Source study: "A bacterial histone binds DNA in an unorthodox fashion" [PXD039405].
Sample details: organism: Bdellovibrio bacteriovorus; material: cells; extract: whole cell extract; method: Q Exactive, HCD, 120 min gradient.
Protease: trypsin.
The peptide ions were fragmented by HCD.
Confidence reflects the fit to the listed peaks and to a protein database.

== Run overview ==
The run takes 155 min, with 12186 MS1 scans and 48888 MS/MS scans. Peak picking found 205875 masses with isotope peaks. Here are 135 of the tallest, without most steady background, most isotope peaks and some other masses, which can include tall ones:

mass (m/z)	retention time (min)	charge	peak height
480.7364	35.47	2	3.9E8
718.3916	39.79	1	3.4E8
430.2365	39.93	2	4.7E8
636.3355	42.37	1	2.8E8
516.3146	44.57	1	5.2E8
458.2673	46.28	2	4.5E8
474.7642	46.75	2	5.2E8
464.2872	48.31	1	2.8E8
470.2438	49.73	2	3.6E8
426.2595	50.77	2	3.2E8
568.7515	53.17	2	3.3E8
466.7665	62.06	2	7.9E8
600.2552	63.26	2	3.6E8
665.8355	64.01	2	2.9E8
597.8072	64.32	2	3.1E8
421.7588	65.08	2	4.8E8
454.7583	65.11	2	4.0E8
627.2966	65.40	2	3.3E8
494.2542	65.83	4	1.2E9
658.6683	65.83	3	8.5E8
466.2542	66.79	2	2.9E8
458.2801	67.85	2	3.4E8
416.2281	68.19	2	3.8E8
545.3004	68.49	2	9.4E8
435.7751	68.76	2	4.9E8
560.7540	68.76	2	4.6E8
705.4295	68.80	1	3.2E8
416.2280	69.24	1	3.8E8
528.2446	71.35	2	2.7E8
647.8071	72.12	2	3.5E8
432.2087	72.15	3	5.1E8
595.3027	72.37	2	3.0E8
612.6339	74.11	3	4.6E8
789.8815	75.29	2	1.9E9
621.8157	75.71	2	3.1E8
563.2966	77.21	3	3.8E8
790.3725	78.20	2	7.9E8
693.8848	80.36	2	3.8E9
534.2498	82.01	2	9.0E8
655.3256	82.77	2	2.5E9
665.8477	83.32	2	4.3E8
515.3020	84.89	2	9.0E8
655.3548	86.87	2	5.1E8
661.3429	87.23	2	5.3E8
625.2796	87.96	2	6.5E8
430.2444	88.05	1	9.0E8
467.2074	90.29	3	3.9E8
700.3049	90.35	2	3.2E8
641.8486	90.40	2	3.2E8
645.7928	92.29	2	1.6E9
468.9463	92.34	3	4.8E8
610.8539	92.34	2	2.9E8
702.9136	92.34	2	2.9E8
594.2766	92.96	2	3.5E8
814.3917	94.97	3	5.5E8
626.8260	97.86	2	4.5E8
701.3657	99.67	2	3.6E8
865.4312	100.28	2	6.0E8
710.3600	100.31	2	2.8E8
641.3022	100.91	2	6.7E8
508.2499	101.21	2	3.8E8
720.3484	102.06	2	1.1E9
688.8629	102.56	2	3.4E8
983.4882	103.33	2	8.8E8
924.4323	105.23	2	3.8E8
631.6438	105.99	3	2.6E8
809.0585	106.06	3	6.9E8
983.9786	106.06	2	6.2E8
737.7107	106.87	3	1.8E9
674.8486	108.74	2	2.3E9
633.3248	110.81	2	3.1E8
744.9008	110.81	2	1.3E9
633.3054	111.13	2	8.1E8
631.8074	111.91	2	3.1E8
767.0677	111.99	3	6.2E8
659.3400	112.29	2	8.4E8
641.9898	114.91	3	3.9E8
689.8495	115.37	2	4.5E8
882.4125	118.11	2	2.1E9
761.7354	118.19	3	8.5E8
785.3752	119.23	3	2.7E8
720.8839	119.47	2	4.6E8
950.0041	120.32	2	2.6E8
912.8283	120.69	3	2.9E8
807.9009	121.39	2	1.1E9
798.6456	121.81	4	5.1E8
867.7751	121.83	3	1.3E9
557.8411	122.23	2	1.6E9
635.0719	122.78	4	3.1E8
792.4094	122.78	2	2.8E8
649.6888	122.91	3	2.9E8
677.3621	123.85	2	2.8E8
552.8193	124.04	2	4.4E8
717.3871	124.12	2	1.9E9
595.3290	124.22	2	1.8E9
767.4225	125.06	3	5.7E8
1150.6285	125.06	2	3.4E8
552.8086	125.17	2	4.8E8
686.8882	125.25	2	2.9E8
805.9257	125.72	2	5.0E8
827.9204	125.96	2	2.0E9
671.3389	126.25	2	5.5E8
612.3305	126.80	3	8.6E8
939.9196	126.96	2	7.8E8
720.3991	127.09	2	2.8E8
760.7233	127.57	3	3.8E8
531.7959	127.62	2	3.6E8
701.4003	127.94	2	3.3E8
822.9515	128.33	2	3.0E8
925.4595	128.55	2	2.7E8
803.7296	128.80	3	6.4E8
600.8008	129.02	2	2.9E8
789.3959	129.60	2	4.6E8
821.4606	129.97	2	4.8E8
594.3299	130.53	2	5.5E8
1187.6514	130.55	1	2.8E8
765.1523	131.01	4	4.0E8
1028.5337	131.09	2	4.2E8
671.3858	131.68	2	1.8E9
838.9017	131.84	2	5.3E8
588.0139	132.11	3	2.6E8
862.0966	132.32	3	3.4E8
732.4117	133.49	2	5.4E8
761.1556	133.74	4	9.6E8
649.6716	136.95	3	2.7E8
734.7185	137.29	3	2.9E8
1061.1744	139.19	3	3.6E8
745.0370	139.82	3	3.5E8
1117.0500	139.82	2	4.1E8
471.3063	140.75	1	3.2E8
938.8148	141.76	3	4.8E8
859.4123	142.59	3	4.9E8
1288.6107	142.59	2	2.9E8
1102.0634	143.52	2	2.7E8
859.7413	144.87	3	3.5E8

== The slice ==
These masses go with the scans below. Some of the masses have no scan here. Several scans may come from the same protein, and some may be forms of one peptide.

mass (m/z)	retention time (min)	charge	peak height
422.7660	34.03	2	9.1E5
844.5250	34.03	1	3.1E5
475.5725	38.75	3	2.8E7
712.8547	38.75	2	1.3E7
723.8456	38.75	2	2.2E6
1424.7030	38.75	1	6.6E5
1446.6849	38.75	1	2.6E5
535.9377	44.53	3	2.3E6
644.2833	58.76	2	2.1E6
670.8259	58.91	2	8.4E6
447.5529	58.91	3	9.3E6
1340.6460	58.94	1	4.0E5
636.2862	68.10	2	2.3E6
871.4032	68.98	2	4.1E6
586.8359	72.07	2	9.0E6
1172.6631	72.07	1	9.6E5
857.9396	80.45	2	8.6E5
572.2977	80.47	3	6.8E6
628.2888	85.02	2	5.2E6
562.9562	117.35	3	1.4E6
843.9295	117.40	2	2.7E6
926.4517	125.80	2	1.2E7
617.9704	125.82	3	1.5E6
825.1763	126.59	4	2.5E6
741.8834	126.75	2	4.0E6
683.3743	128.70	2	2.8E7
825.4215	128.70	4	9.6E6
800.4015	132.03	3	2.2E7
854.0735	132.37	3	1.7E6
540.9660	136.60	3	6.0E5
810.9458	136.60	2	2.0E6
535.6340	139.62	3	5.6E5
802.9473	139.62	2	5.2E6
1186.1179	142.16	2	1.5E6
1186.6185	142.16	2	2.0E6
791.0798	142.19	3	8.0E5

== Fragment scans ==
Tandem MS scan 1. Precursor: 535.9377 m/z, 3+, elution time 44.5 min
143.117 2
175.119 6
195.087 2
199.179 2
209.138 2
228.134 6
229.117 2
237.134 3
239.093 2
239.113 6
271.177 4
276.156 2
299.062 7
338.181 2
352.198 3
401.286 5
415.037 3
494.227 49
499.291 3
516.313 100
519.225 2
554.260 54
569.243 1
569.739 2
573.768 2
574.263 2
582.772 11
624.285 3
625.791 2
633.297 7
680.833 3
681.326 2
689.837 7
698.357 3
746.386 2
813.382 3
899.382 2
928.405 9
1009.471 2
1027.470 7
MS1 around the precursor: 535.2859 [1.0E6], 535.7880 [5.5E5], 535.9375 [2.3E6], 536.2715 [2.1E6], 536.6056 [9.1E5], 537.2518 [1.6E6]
Rank 1: GGILTHVDDEERHK (almost certain, 99%)
Source protein: NADH-quinone oxidoreductase subunit I (nuoI, Q6MIR9)
Assignments:
582.77	y9²⁺
928.41	y7
1027.47	y8
633.30	y10²⁺
689.84	y11²⁺
228.13	b3
813.38	y6
698.36	y5
624.29	y10-H2O²⁺
352.20	LTH internal
680.83	y11-H2O²⁺
574.26	y9-NH3²⁺
681.33	y5-NH3
746.39	y12²⁺
338.18	THV internal
573.77	y9-H2O²⁺
276.16	y4-H2O²⁺
1009.47	y8-H2O

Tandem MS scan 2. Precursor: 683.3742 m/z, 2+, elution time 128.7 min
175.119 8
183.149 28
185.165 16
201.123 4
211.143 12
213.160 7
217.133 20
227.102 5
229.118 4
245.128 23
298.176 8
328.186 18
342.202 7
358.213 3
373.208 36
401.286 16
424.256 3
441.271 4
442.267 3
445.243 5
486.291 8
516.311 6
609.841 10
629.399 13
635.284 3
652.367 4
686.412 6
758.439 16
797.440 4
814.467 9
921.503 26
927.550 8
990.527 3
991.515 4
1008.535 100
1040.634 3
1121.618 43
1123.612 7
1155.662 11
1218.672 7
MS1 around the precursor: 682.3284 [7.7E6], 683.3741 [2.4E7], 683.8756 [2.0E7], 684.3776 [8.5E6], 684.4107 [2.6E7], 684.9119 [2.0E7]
Rank 1: FPISYEIDILR (almost certain, 99%)
Source protein: NADH-quinone oxidoreductase subunit I (nuoI, Q6MIR9)
Assignments:
1008.54	y8
1121.62	y9
183.15	PI-CO internal
921.50	y7
245.13	b2
217.13	a2
401.29	y3
758.44	y6
629.40	y5
211.14	PI internal
609.84	y10²⁺
175.12	y1
298.18	PIS internal
1218.67	y10
342.20	IDI internal
516.31	y4
445.24	b4
229.12	ID internal
991.52	y8-NH3
201.12	IS internal
358.21	b3
990.53	y8-H2O

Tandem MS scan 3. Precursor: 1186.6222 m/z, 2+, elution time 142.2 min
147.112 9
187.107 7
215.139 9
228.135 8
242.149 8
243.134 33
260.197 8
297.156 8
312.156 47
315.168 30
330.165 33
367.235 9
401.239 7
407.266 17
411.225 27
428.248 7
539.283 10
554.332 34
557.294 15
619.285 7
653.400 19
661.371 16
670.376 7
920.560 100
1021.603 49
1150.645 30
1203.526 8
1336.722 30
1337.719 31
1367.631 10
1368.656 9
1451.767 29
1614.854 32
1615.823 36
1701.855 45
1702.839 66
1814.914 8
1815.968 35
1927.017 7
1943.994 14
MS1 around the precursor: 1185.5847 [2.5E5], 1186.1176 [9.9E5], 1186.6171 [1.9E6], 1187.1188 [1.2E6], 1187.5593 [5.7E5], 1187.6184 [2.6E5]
Rank 1: LESVQLSYDWETPGLVFFLK via the M+1 peak (almost certain, 99%)
Source protein: Porin (Bd0574, Q6MQA4)
Assignments:
920.56	y8
1021.60	y9
312.16	b3-H2O
1701.86	y14
554.33	y4
243.13	b2
330.17	b3
1337.72	y11+i
1150.65	y10
315.17	SVQ internal
1336.72	y11
1451.77	y12
411.23	b4-H2O
653.40	y5
407.27	y3
661.37	PGLVFF internal
557.29	b5
539.28	b5-H2O
367.24	PGLV internal
215.14	a2
147.11	y1
297.16	SVQ-H2O internal
242.15	QL internal
1814.91	y15
260.20	y2
228.14	VQ internal
187.11	SV internal
428.25	SVQL internal
670.38	b6

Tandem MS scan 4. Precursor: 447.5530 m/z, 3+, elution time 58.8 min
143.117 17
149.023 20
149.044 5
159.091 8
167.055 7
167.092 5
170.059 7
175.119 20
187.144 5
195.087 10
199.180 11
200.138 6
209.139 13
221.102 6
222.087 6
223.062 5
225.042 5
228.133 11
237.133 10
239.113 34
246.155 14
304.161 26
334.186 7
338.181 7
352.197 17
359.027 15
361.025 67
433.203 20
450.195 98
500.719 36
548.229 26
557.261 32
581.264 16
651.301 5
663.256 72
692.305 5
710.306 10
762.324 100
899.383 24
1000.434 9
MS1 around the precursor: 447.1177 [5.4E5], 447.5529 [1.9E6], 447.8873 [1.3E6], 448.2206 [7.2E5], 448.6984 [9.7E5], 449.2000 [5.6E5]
Compared with scan 1, the neutral mass is about 265.15 Da lighter. Shared peaks include that scan's b3. Moved by the same mass, divided by the ion's charge: scan 1's y5 to 433.20 (y3 here), y6 to 548.23 (y4 here), y7 to 663.26 (y5 here), y8 to 762.32 (y6 here), y9²⁺ to 450.20 (y7²⁺ here).
Rank 1: GGILTHVDDEER (almost certain, 99%)
Source protein: NADH-quinone oxidoreductase subunit I (nuoI, Q6MIR9)
Assignments:
762.32	y6
450.20	y7²⁺
663.26	y5
500.72	y8²⁺
239.11	TH internal
557.26	y9²⁺
304.16	y2
548.23	y4
899.38	y7
175.12	y1
433.20	y3
352.20	LTH internal
209.14	HV-CO internal
228.13	b3
237.13	HV internal
1000.43	y8
338.18	THV internal
334.19	LTH-H2O internal
221.10	TH-H2O internal
200.14	a3

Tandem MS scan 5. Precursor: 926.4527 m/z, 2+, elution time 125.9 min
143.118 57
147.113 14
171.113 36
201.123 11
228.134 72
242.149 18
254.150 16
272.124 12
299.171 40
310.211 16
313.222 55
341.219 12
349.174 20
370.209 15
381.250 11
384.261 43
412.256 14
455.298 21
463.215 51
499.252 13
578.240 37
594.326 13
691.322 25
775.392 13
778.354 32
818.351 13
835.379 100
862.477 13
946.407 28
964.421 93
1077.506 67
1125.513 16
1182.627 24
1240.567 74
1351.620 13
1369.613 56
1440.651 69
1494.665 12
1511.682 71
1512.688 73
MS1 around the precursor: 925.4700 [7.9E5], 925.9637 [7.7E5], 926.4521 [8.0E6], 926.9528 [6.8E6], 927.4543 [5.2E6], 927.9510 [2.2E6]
Rank 1: GLGIAAEYIEGSLDNSDK (almost certain, 99%)
Source protein: Porin (Bd0574, Q6MQA4)
Assignments:
835.38	y8
964.42	y9
1240.57	y11
1512.69	y14+i
228.13	b3
1511.68	y14
1440.65	y13
1077.51	y10
143.12	a2
1369.61	y12
313.22	a4
463.22	y4
384.26	a5
578.24	y5
171.11	b2
778.35	y7
946.41	y9-H2O
691.32	y6
349.17	y3
242.15	GIA internal
412.26	b5
147.11	y1
775.39	b8
594.33	b7-H2O
818.35	y8-NH3
341.22	b4
272.12	AAE internal
1494.67	y14-NH3
201.12	SL internal

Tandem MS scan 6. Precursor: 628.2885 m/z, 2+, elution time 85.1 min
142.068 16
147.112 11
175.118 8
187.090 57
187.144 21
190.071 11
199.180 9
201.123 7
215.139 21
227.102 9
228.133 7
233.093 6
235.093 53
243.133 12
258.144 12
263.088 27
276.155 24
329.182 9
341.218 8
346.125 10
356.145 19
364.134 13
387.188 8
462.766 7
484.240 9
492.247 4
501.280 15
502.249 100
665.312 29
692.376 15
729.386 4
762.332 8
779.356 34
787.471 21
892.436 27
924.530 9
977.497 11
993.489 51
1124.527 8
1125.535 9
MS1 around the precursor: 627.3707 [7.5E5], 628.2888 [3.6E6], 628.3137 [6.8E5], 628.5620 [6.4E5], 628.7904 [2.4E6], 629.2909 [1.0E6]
Rank 1: MMTLNYPEEK (almost certain, 99%)
Source protein: NADH-quinone oxidoreductase subunit I (nuoI, Q6MIR9)
Assignments:
502.25	y4
235.09	a2
993.49	y8
779.36	y6
665.31	y5
263.09	b2
892.44	y7
276.16	y2
215.14	TL internal
187.14	TL-CO internal
356.15	PEE internal
364.13	b3
258.14	y2-H2O
147.11	y1
346.13	b3-H2O
329.18	TLN internal
1125.54	y9+i
227.10	PE internal
484.24	y4-H2O
387.19	y3-H2O
1124.53	y9
762.33	y6-NH3
228.13	LN internal
233.09	MT internal
492.25	TLNY internal

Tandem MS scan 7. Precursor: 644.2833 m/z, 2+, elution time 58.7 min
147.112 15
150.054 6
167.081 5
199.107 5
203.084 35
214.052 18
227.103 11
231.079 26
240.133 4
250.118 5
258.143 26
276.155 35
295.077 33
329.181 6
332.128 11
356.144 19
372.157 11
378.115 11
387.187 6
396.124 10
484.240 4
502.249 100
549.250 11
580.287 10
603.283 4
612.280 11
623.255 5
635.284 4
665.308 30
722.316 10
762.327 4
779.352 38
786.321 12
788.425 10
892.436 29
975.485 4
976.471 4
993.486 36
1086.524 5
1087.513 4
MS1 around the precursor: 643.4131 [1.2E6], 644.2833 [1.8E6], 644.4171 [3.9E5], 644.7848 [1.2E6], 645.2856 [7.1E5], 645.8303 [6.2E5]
Relative to scan 6, the neutral mass is about 31.99 Da heavier. Shared peaks include scan 6's y1, y2, y4, y5, y6, y7 and y8. Moved by the same mass: scan 6's b2 to 295.08, b3 to 396.12.
Rank 1: M(ox)M(ox)TLNYPEEK (almost certain, 99%)
Source protein: NADH-quinone oxidoreductase subunit I (nuoI, Q6MIR9)
Assignments:
502.25	y4
779.35	y6
993.49	y8
276.16	y2
295.08	b2
665.31	y5
892.44	y7
231.08	b2-CH4SO
258.14	y2-H2O
356.14	PEE internal
147.11	y1
786.32	b6
227.10	PE internal
378.12	b3-H2O
612.28	parent-CH4SO²⁺
332.13	b3-CH4SO
396.12	b3
722.32	b6-CH4SO
387.19	y3-H2O
329.18	TLN internal
623.26	b5
199.11	PE-CO internal
484.24	y4-H2O
762.33	y6-NH3

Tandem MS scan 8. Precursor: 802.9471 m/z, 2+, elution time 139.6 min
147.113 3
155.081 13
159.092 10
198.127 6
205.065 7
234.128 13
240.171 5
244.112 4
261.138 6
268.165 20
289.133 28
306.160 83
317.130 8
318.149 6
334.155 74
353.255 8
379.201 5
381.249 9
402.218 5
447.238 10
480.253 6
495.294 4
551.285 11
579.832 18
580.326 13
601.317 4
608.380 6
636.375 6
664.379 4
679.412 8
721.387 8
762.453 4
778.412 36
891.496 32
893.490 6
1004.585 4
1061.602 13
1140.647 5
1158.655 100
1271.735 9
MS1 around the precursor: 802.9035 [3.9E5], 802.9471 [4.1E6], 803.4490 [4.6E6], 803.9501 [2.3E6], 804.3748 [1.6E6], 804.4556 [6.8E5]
Rank 1: WFLPGILGGLATTMK (almost certain, 99%)
Source protein: NADH-quinone oxidoreductase subunit I (nuoI, Q6MIR9)
Assignments:
1158.66	y12
306.16	a2
334.16	b2
778.41	y8
891.50	y9
268.17	LPG internal
579.83	y12²⁺
155.08	PG internal
1061.60	y11
551.29	y5
447.24	b3
159.09	immonium W
1271.74	y13
381.25	LPGI internal
721.39	y7
636.38	y13²⁺
480.25	y4
1140.65	y12-H2O
379.20	y3
1004.59	y10
601.32	b5
495.29	PGILGG internal
147.11	y1

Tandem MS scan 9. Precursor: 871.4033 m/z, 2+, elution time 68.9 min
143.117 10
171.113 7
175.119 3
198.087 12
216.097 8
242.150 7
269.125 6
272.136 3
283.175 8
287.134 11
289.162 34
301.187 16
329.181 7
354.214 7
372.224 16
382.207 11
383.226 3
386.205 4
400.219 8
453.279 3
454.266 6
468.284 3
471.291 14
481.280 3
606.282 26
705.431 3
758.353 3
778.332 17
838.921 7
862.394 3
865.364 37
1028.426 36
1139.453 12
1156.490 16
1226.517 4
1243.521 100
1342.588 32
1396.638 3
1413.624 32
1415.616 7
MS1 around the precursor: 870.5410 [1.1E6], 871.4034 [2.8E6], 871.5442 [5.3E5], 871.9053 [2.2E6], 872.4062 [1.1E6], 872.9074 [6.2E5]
Rank 1: GTGIAVSQYSGDTTDNR (almost certain, 99%)
Source protein: Porin (Bd0574, Q6MQA4)
Assignments:
1243.52	y11
865.36	y8
1028.43	y9
289.16	y2
1342.59	y12
1413.62	y13
606.28	y5
778.33	y7
301.19	a4
372.22	a5
1156.49	y10
1139.45	y10-NH3
198.09	b3-H2O
382.21	b5-H2O
143.12	GI-CO internal
400.22	b5
216.10	b3
242.15	GIA internal
329.18	b4
171.11	GI internal
386.21	AVSQ internal
272.14	y2-NH3
481.28	b6-H2O
862.39	parent-H2O²⁺
175.12	y1

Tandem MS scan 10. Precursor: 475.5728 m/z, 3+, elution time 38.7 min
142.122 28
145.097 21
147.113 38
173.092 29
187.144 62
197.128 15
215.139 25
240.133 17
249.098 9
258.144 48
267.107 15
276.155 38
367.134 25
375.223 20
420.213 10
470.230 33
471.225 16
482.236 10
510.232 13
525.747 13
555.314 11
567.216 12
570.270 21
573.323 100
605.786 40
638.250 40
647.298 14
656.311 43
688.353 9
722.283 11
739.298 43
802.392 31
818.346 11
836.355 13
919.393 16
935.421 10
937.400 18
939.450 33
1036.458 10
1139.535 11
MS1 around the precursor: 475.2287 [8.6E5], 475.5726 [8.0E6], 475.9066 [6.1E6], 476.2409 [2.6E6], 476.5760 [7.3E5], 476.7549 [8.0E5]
Rank 1: ITAAEHNDPTVEK (almost certain, 99%)
Source protein: NADH-quinone oxidoreductase subunit I (nuoI, Q6MIR9)
Assignments:
573.32	y5
187.14	a2
258.14	y2-H2O
656.31	y12²⁺
605.79	y11²⁺
147.11	y1
276.16	y2
470.23	y8²⁺
939.45	y8
802.39	y7
173.09	TA internal
215.14	b2
367.13	HND internal
145.10	TA-CO internal
570.27	y10²⁺
375.22	y3
197.13	b2-H2O
267.11	EH internal
525.75	b10²⁺
1139.54	y10
555.31	y5-H2O
249.10	EH-H2O internal
688.35	y6

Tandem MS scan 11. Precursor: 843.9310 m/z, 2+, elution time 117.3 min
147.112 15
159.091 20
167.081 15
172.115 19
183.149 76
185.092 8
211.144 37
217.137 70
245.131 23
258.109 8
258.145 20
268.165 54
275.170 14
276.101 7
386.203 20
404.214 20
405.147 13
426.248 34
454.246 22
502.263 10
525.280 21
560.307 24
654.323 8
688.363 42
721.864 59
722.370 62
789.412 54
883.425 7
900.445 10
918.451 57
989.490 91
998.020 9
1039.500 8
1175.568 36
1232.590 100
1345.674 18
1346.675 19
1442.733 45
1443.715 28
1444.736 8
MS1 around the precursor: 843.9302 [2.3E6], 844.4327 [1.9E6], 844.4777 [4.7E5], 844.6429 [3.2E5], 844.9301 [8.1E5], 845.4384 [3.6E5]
Rank 1: MIPLGWAETGAGVEQK (almost certain, 99%)
Source protein: Porin (Bd0574, Q6MQA4)
Assignments:
1232.59	y12
989.49	y10
183.15	IP-CO internal
217.14	a2
722.37	y14²⁺+i
721.86	y14²⁺
918.45	y9
789.41	y8
268.17	PLG internal
1442.73	y14
688.36	y7
211.14	IP internal
1175.57	y11
560.31	y5
245.13	b2
454.25	PLGW internal
525.28	PLGWA internal
258.15	y2-NH3
404.21	y3
386.20	y3-H2O
159.09	immonium W
1346.68	y13+i
1345.67	y13
147.11	y1
275.17	y2
900.45	y9-H2O
654.32	PLGWAE internal
258.11	EQ internal

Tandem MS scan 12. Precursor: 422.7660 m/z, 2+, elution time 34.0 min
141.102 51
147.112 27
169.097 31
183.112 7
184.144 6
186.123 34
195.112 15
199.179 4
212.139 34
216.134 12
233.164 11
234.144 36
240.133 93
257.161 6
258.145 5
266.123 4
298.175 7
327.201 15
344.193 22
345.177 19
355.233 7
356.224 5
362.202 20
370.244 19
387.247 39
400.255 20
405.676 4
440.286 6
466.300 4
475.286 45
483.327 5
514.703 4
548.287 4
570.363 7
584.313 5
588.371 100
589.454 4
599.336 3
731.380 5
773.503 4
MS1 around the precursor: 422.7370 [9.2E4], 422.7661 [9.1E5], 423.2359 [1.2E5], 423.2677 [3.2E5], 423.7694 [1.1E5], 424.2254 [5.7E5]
Rank 1: KQILQSK (almost certain, 99%)
Source protein: Uncharacterized protein (LMANV2_30008, A0AAQ1NY10, Leptospira interrogans)
Assignments:
588.37	y5
240.13	b2-NH3
475.29	y4
234.14	y2
147.11	y1
344.19	y3-H2O
362.20	y3
370.24	b3
345.18	y3-NH3
216.13	y2-H2O
233.16	b4-H2O²⁺
355.23	QIL internal
570.36	y5-H2O
257.16	b2
483.33	b4
466.30	b4-NH3

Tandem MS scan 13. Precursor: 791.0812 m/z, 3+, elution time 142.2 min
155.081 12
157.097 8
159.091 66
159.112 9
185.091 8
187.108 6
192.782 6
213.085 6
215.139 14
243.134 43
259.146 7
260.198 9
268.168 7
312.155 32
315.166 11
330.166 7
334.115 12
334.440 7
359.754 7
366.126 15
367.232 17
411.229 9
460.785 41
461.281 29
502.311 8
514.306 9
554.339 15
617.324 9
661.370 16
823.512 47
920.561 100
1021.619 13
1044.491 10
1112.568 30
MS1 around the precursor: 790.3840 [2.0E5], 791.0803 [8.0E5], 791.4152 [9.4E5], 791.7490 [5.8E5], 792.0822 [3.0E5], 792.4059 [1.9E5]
Rank 1: LESVQLSYDWETPGLVFFLK (highly likely, 90%)
Source protein: Porin (Bd0574, Q6MQA4)
Assignments:
920.56	y8
159.09	immonium W
823.51	y7
243.13	b2
460.79	y8²⁺
312.16	b3-H2O
661.37	PGLVFF internal
554.34	y4
215.14	a2
1021.62	y9
155.08	PG internal
315.17	SVQ internal
411.23	b4-H2O
514.31	PGLVF internal
260.20	y2
159.11	SV-CO internal
502.31	y9-H2O²⁺
330.17	b3
268.17	PGL internal
187.11	SV internal

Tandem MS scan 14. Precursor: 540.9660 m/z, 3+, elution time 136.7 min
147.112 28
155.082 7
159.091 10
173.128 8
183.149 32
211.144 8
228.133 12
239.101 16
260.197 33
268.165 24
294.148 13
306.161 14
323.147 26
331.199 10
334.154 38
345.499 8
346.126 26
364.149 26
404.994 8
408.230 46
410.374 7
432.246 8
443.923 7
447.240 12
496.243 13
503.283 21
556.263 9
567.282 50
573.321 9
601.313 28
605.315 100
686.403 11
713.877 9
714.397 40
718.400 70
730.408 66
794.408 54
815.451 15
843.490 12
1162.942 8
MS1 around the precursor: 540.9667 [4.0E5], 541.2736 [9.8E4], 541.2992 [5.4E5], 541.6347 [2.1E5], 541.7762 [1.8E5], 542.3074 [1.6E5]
Relative to scan 8, this peptide measures about 16.00 Da heavier. Shared peaks include scan 8's b2, b3, b5 and y1. Shifted by that mass: that scan's y4 to 496.24, y5 to 567.28, y8 to 794.41.
Rank 1: WFLPGILGGLATTM(ox)K (almost certain, 99%)
Source protein: NADH-quinone oxidoreductase subunit I (nuoI, Q6MIR9)
Assignments:
730.41	y8-CH4SO
794.41	y8
567.28	y5
714.40	b6
334.15	b2
601.31	b5
147.11	y1
268.17	LPG internal
503.28	y5-CH4SO
306.16	a2
496.24	y4
294.15	y2
228.13	LGG internal
843.49	y9-CH4SO
447.24	b3
686.40	a6
331.20	y3-CH4SO
159.09	immonium W
573.32	a5
432.25	y4-CH4SO

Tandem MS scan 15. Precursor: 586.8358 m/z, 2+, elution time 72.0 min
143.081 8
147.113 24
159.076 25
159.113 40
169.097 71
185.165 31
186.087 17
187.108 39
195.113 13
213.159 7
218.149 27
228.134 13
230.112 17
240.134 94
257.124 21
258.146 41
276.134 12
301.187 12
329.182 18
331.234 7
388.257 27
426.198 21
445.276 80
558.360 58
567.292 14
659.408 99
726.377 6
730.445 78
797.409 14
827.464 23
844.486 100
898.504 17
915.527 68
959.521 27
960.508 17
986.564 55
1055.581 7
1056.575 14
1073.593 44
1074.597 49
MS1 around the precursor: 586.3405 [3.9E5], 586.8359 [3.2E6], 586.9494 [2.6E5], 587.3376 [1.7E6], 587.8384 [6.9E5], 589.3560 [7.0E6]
Rank 1: VSAANATLGGLAK (almost certain, 99%)
Source protein: Porin (Bd0574, Q6MQA4)
Assignments:
844.49	y9
659.41	y7
240.13	b3-H2O
445.28	y5
730.45	y8
169.10	b2-H2O
915.53	y10
558.36	y6
986.56	y11
1074.60	y12+i
1073.59	y12
258.15	b3
159.11	a2
187.11	b2
218.15	y2
388.26	y4
159.08	SA internal
147.11	y1
827.46	y9-NH3
257.12	AAN internal
426.20	b5-NH3
329.18	b4
898.50	y10-NH3
186.09	AN internal
230.11	SAA internal
1056.58	y12-NH3
228.13	LGG internal
301.19	a4
143.08	AA internal
331.23	y3
1055.58	y12-H2O

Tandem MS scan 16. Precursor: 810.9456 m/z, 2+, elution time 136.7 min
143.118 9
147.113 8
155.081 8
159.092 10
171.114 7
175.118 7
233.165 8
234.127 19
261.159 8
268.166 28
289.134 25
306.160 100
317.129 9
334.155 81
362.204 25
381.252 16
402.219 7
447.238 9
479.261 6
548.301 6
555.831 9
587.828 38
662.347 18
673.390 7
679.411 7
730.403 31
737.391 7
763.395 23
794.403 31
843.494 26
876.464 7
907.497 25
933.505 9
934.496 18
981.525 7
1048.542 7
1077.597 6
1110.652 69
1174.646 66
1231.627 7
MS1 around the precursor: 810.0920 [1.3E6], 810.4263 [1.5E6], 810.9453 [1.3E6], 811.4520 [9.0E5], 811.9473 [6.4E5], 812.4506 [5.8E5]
Same neutral mass as scan 14, in a different charge state and at about the same time. Shared peaks include scan 14's b2, b3, y1 and y8.
Rank 1: WFLPGILGGLATTM(ox)K (almost certain, 99%)
Source protein: NADH-quinone oxidoreductase subunit I (nuoI, Q6MIR9)
Assignments:
306.16	a2
334.16	b2
1110.65	y12-CH4SO
1174.65	y12
587.83	y12²⁺
794.40	y8
268.17	LPG internal
843.49	y9-CH4SO
907.50	y9
381.25	LPGI internal
159.09	immonium W
143.12	GI-CO internal
555.83	y12-CH4SO²⁺
447.24	b3
155.08	PG internal
147.11	y1
261.16	FL internal
233.17	FL-CO internal
171.11	GI internal
673.39	y7-CH4SO
737.39	y7
1077.60	y11

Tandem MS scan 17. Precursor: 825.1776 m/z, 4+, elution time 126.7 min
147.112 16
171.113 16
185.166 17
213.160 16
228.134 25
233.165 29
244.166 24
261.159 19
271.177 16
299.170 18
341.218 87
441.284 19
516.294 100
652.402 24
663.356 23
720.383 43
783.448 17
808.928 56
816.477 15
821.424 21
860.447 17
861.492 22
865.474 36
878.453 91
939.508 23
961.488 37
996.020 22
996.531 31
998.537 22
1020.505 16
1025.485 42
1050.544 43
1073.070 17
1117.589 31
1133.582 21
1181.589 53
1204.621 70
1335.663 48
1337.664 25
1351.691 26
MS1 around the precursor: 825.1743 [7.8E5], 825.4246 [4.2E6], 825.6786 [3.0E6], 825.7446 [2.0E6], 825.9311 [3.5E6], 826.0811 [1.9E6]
Rank 1: LGPEWQTPGVNGANFIYDINHLAYRPNLK (about even, 60%)
Source protein: NADH-quinone oxidoreductase subunit I (nuoI, Q6MIR9), if the peptide is right
Assignments:
808.93	y13²⁺
865.47	y14²⁺
861.49	y7
996.02	y16²⁺
147.11	y1
171.11	b2

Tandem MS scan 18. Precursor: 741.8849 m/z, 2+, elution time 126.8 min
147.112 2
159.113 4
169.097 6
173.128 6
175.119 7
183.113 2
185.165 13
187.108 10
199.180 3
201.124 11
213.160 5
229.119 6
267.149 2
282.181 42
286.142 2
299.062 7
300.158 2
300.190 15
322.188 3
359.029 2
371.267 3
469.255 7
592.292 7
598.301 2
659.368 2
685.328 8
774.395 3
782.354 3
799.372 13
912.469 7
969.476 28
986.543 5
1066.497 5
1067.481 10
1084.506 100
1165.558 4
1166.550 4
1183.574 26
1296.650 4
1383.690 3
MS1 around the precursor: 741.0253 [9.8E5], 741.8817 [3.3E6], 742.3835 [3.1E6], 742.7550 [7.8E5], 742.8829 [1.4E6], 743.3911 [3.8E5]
Rank 1: VSLVN(deam)GLNSEFFR (almost certain, 99%)
Source protein: Porin (Bd0574, Q6MQA4)
Assignments:
1084.51	y9
282.18	b3-H2O
969.48	y8
1183.57	y10
300.19	b3
185.17	LV-CO internal
799.37	y6
201.12	SL internal
187.11	b2
1067.48	y9-NH3
685.33	y5
175.12	y1
592.29	y10²⁺
912.47	y7
469.26	y3
173.13	SL-CO internal
169.10	b2-H2O
1066.50	y9-H2O
213.16	LV internal
159.11	a2
1296.65	y11
1166.55	y10-NH3
1165.56	y10-H2O
782.35	y6-NH3
1383.69	y12
322.19	y2
183.11	SL-H2O internal
286.14	N(deam)GL internal
598.30	y4

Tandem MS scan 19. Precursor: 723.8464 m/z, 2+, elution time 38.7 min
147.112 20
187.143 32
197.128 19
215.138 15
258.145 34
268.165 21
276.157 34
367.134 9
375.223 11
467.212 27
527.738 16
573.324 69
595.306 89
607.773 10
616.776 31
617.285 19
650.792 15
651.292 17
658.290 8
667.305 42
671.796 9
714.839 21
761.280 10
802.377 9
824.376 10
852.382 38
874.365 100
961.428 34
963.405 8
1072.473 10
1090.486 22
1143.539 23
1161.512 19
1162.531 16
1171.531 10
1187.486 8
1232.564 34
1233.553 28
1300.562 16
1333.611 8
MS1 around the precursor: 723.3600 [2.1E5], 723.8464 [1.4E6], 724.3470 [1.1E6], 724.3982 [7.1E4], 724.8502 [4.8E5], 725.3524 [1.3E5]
Against scan 10, this peptide measures about 21.98 Da heavier. Recurring here: that scan's b2, y1, y2, y3 and y5. Shifted by that mass, divided by the ion's charge: scan 10's y7 to 824.38, y8 to 961.43, y10 to 1161.51, y11²⁺ to 616.78, y12²⁺ to 667.31.
Rank 1: ITAAEHNDPTVEK with a sodium ion in place of a proton (+21.982 Da) (unlocalised) (highly likely, 90%)
Source protein: NADH-quinone oxidoreductase subunit I (nuoI, Q6MIR9)
Assignments:
874.37	b8
573.32	y5
667.31	y12²⁺
258.15	y2-H2O
1232.56	y11
961.43	y8
276.16	y2
187.14	a2
616.78	y11²⁺
1143.54	a11
1090.49	y9
268.17	b3-H2O
714.84	parent-H2O²⁺
147.11	y1
197.13	b2-H2O
1161.51	y10
651.29	b12²⁺+i
527.74	b10-H2O²⁺
1300.56	b12
650.79	b12²⁺
215.14	b2
375.22	y3
824.38	y7
1171.53	b11
1072.47	b10
607.77	y11-H2O²⁺
658.29	y12-H2O²⁺
1333.61	y12

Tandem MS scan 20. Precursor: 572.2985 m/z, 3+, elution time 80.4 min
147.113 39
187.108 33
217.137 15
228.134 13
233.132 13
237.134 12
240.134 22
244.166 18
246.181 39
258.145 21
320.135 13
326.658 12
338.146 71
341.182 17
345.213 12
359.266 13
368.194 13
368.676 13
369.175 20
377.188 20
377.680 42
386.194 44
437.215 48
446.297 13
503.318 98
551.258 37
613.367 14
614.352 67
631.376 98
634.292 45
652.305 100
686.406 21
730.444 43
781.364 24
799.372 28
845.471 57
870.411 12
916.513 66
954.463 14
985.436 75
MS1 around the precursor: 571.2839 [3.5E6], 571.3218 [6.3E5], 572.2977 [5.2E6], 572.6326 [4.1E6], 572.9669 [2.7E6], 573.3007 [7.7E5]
Rank 1: AEHVNTFADVQGSIVK (almost certain, 99%)
Source protein: Porin (Bd0574, Q6MQA4)
Assignments:
652.31	b6
631.38	y6
503.32	y5
985.44	b9
338.15	b3
614.35	y6-NH3
916.51	y9
845.47	y8
437.22	b4
634.29	b6-H2O
730.44	y7
147.11	y1
246.18	y2
551.26	b5
799.37	b7
781.36	b7-H2O
240.13	GSI-H2O internal
258.15	GSI internal
613.37	y6-H2O
228.13	VQ internal
359.27	y3
446.30	y4
320.14	b3-H2O
326.66	b6²⁺
870.41	b8
237.13	HV internal

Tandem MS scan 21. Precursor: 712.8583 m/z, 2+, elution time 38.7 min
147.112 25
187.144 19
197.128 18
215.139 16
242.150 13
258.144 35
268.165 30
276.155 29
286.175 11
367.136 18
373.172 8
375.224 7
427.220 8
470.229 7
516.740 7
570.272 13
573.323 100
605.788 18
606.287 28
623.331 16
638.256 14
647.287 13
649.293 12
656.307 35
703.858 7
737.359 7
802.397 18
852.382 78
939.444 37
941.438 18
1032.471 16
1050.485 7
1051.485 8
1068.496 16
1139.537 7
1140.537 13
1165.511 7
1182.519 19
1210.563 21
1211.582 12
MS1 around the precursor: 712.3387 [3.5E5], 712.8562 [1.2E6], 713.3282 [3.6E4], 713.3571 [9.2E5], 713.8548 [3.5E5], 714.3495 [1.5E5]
Same neutral mass as scan 10, in a different charge state and at about the same time. The peaks in common include scan 10's y5, y7, y8, y8²⁺, y10, y10²⁺, y11²⁺ and y12²⁺.
Rank 1: ITAAEHNDPTVEK (highly likely, 90%)
Source protein: NADH-quinone oxidoreductase subunit I (nuoI, Q6MIR9)
Assignments:
573.32	y5
852.38	b8
939.44	y8
258.14	y2-H2O
656.31	y12²⁺
268.17	b3-H2O
276.16	y2
147.11	y1
1210.56	y11
187.14	a2
367.14	HND internal
802.40	y7
197.13	b2-H2O
605.79	y11²⁺
1068.50	y9
1032.47	b10-H2O
215.14	b2
570.27	y10²⁺
286.18	b3
427.22	PTVE internal
373.17	TAAE internal
1051.49	b10+i
470.23	y8²⁺
737.36	b7
1139.54	y10
516.74	b10-H2O²⁺
375.22	y3
1050.49	b10
703.86	parent-H2O²⁺

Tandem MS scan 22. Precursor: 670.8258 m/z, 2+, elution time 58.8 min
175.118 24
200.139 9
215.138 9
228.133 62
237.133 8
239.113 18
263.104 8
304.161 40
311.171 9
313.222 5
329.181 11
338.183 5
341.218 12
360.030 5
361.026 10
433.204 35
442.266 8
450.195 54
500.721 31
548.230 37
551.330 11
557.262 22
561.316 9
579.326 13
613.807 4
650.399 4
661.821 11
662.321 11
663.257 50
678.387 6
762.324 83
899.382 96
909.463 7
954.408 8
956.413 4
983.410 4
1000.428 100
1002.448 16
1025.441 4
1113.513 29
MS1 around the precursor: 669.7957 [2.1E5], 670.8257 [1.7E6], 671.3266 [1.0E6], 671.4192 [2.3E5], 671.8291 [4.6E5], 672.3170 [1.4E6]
Same neutral mass as scan 4, at another charge and at about the same time. Recurring here: scan 4's y4, y5, y6, y7, y7²⁺, y8, y8²⁺ and y9²⁺.
Rank 1: GGILTHVDDEER (almost certain, 99%)
Source protein: NADH-quinone oxidoreductase subunit I (nuoI, Q6MIR9)
Assignments:
1000.43	y8
899.38	y7
762.32	y6
228.13	b3
450.20	y7²⁺
663.26	y5
304.16	y2
548.23	y4
433.20	y3
500.72	y8²⁺
1113.51	y9
175.12	y1
557.26	y9²⁺
239.11	TH internal
579.33	b6
341.22	b4
662.32	parent-H2O²⁺+i
661.82	parent-H2O²⁺
551.33	a6
215.14	LT internal
200.14	a3
561.32	b6-H2O
237.13	HV internal
442.27	b5
678.39	b7
338.18	THV internal
313.22	a4
613.81	y10²⁺
983.41	y8-NH3
650.40	a7

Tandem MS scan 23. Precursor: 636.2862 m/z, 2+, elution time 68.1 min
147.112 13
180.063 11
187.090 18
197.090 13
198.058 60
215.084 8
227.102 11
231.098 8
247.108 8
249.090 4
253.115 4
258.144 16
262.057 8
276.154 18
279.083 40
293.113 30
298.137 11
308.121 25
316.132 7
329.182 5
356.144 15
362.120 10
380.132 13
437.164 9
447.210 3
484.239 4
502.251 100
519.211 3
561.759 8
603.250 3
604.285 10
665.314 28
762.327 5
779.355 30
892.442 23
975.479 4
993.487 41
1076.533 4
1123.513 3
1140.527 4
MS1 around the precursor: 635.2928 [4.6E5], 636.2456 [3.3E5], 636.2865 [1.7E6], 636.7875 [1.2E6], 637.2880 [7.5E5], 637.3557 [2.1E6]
Compared with scan 7, this peptide measures about 15.99 Da lighter. The peaks in common include that scan's y1, y2, y4, y5, y6, y7 and y8. Moved by the same mass: scan 7's b2 to 279.08, b3 to 380.13.
Rank 1: MM(ox)TLNYPEEK (highly likely, 95%)
Source protein: NADH-quinone oxidoreductase subunit I (nuoI, Q6MIR9)
Assignments:
502.25	y4
993.49	y8
279.08	b2
779.36	y6
665.31	y5
892.44	y7
276.15	y2
258.14	y2-H2O
356.14	PEE internal
380.13	b3
147.11	y1
227.10	PE internal
362.12	b3-H2O
604.29	parent-CH4SO²⁺
561.76	y9-H2O²⁺
215.08	b2-CH4SO
316.13	b3-CH4SO
762.33	y6-NH3
329.18	TLN internal
484.24	y4-H2O
1140.53	y9
249.09	M(ox)T internal
975.48	y8-H2O
519.21	YPEE internal

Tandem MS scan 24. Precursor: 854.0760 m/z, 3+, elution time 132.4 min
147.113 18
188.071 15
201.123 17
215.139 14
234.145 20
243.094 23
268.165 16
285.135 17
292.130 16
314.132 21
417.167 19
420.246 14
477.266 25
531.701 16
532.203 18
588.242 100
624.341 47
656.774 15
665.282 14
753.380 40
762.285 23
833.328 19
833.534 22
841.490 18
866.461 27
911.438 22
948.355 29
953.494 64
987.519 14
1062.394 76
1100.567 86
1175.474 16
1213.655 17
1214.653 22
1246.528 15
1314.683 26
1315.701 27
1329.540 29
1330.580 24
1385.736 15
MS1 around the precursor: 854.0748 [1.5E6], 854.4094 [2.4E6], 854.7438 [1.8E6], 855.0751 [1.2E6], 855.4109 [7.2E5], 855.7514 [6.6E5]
Rank 1: HFESM(ox)NADNLATLFSLEFGSVSK (almost certain, 99%)
Source protein: Porin (Bd0574, Q6MQA4)
Assignments:
588.24	b10²⁺
1100.57	y10
1062.39	b9
953.49	y9
624.34	y6
753.38	y7
948.36	b8
1329.54	b12-H2O
866.46	y8
1314.68	y12
477.27	y5
762.29	b6
1214.65	y11+i
234.15	y2
417.17	b7²⁺
833.33	b7
532.20	b9²⁺+i
147.11	y1
285.14	b2
1213.66	y11
201.12	SL internal
292.13	FGS internal
531.70	b9²⁺
1175.47	b10
1246.53	b11
1385.74	y13
420.25	y4
215.14	TL internal
665.28	b12-H2O²⁺

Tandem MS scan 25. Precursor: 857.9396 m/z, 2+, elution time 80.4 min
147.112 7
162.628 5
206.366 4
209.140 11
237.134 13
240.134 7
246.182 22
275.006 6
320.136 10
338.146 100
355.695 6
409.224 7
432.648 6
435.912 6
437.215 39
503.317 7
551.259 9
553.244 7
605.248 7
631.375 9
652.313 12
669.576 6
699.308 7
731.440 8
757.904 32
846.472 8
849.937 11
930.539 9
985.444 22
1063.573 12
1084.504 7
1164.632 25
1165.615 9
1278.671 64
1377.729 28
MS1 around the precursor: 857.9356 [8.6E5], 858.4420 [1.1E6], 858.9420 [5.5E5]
The same neutral mass as scan 20, in a different charge state and at about the same time. Recurring here: scan 20's b4, b5, b6, b9, y1, y2, y5 and y6.
Rank 1: AEHVNTFADVQGSIVK (almost certain, 99%)
Source protein: Porin (Bd0574, Q6MQA4)
Assignments:
338.15	b3
1278.67	y12
437.22	b4
757.90	y14²⁺
1377.73	y13
1164.63	y11
985.44	b9
246.18	y2
237.13	HV internal
652.31	b6
1063.57	y10
209.14	HV-CO internal
320.14	b3-H2O
631.38	y6
551.26	b5
1084.50	b10
147.11	y1
503.32	y5

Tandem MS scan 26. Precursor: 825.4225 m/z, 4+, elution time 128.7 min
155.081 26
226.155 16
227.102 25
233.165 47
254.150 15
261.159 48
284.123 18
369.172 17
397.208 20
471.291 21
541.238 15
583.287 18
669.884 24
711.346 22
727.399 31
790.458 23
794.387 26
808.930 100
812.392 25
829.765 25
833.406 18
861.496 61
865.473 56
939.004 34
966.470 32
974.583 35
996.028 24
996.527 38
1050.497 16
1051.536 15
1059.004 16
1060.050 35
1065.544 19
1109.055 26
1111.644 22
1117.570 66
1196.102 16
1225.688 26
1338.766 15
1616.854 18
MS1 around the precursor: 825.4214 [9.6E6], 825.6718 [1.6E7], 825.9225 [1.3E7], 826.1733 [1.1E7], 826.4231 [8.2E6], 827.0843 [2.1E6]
Rank 1: LGPEWQTPGVN(deam)GANFIYDINHLAYRPNLK (highly likely, 95%)
Source protein: NADH-quinone oxidoreductase subunit I (nuoI, Q6MIR9)
Assignments:
808.93	y13²⁺
1117.57	y19²⁺
861.50	y7
865.47	y14²⁺
261.16	FI internal
233.17	FI-CO internal
996.53	y16²⁺+i
1060.05	y18²⁺
974.58	y8
939.00	y15²⁺
966.47	b9
727.40	y12²⁺
1225.69	y10
155.08	GP internal
1109.06	y19-NH3²⁺
794.39	b7-H2O
812.39	b7
829.77	y22³⁺
227.10	PE internal
669.88	y11²⁺
996.03	y16²⁺
790.46	y6
711.35	b6
1111.64	y9
471.29	y4
397.21	b4
1065.54	b10
1616.85	y13
583.29	b5
284.12	GPE internal
541.24	PEWQ internal
1051.54	b28³⁺
254.15	PGV internal
1338.77	y11

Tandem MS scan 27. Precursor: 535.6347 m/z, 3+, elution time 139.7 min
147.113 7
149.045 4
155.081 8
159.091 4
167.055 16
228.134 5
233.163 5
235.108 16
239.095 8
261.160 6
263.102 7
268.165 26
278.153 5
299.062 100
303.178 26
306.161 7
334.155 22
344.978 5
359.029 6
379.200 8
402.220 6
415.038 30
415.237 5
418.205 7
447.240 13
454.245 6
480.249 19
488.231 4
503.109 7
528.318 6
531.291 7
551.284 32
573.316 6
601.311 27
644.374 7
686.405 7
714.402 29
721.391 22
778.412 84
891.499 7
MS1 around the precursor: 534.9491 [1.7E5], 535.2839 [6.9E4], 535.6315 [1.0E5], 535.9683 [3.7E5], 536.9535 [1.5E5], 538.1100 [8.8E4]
The same neutral mass as scan 8, in a different charge state and at about the same time. Shared peaks include that scan's b5, y1, y3, y4, y5, y7, y8 and y9.
Rank 1: WFLPGILGGLATTMK (almost certain, 99%)
Source protein: NADH-quinone oxidoreductase subunit I (nuoI, Q6MIR9)
Assignments:
778.41	y8
551.28	y5
714.40	b6
601.31	b5
268.17	LPG internal
721.39	y7
334.16	b2
480.25	y4
447.24	b3
155.08	PG internal
379.20	y3
686.41	a6
147.11	y1
306.16	a2
891.50	y9
261.16	FL internal
573.32	a5
228.13	LGG internal
278.15	y2
233.16	FL-CO internal
415.24	FLPG internal
159.09	immonium W

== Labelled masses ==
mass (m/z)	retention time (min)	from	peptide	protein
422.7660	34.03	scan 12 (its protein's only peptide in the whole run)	KQILQSK	Uncharacterized protein (A0AAQ1NY10) (rests on one peptide)
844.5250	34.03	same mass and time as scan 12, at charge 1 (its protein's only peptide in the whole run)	KQILQSK	Uncharacterized protein (A0AAQ1NY10) (rests on one peptide)
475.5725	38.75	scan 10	ITAAEHNDPTVEK	nuoI
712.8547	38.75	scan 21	ITAAEHNDPTVEK	nuoI
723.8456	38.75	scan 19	ITAAEHNDPTVEK plus a sodium ion in place of a proton (+21.982 Da), site not determined	nuoI
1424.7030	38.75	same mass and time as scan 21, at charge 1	ITAAEHNDPTVEK	nuoI
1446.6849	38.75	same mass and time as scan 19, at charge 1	ITAAEHNDPTVEK and a sodium ion in place of a proton (+21.982 Da), position not fixed by the fragments	nuoI
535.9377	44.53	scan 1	GGILTHVDDEERHK	nuoI
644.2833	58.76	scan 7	M(ox)M(ox)TLNYPEEK	nuoI
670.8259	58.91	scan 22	GGILTHVDDEER	nuoI
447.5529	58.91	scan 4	GGILTHVDDEER	nuoI
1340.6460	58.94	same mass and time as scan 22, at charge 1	GGILTHVDDEER	nuoI
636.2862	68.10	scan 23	MM(ox)TLNYPEEK	nuoI
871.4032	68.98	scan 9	GTGIAVSQYSGDTTDNR	Porin (Q6MQA4)
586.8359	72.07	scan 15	VSAANATLGGLAK	Porin (Q6MQA4)
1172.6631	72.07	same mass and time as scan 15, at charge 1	VSAANATLGGLAK	Porin (Q6MQA4)
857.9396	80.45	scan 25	AEHVNTFADVQGSIVK	Porin (Q6MQA4)
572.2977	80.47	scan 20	AEHVNTFADVQGSIVK	Porin (Q6MQA4)
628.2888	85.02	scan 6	MMTLNYPEEK	nuoI
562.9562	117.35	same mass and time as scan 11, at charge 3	MIPLGWAETGAGVEQK	Porin (Q6MQA4)
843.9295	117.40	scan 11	MIPLGWAETGAGVEQK	Porin (Q6MQA4)
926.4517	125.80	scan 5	GLGIAAEYIEGSLDNSDK	Porin (Q6MQA4)
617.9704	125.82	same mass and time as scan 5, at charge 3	GLGIAAEYIEGSLDNSDK	Porin (Q6MQA4)
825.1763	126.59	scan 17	LGPEWQTPGVNGANFIYDINHLAYRPNLK (uncertain)	nuoI, if the peptide is right
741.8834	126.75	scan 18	VSLVN(deam)GLNSEFFR	Porin (Q6MQA4)
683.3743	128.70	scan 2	FPISYEIDILR	nuoI
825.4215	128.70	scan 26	LGPEWQTPGVN(deam)GANFIYDINHLAYRPNLK	nuoI
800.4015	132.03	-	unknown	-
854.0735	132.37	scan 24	HFESM(ox)NADNLATLFSLEFGSVSK	Porin (Q6MQA4)
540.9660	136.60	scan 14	WFLPGILGGLATTM(ox)K	nuoI
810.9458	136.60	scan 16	WFLPGILGGLATTM(ox)K	nuoI
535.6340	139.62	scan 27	WFLPGILGGLATTMK	nuoI
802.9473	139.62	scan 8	WFLPGILGGLATTMK	nuoI
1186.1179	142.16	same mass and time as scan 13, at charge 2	LESVQLSYDWETPGLVFFLK	Porin (Q6MQA4)
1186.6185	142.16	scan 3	LESVQLSYDWETPGLVFFLK via the M+1 peak	Porin (Q6MQA4)
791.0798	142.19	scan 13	LESVQLSYDWETPGLVFFLK	Porin (Q6MQA4)

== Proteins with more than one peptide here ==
- Scans 1, 2, 4, 6, 7, 8, 10, 14, 16, 19, 21, 22, 23, 26 and 27: 7 peptides of NADH-quinone oxidoreductase subunit I (nuoI, Q6MIR9). These scans cover residues 13-27, 39-48, 88-111 and 129-171 of its 174 residues. Scan 17 may belong here too.
- Scans 3, 5, 9, 11, 13, 15, 18, 20, 24 and 25: 8 peptides of Porin (Bd0574, Q6MQA4). These scans cover residues 203-218, 226-238, 250-289, 314-344 and 357-392 of its 448 residues.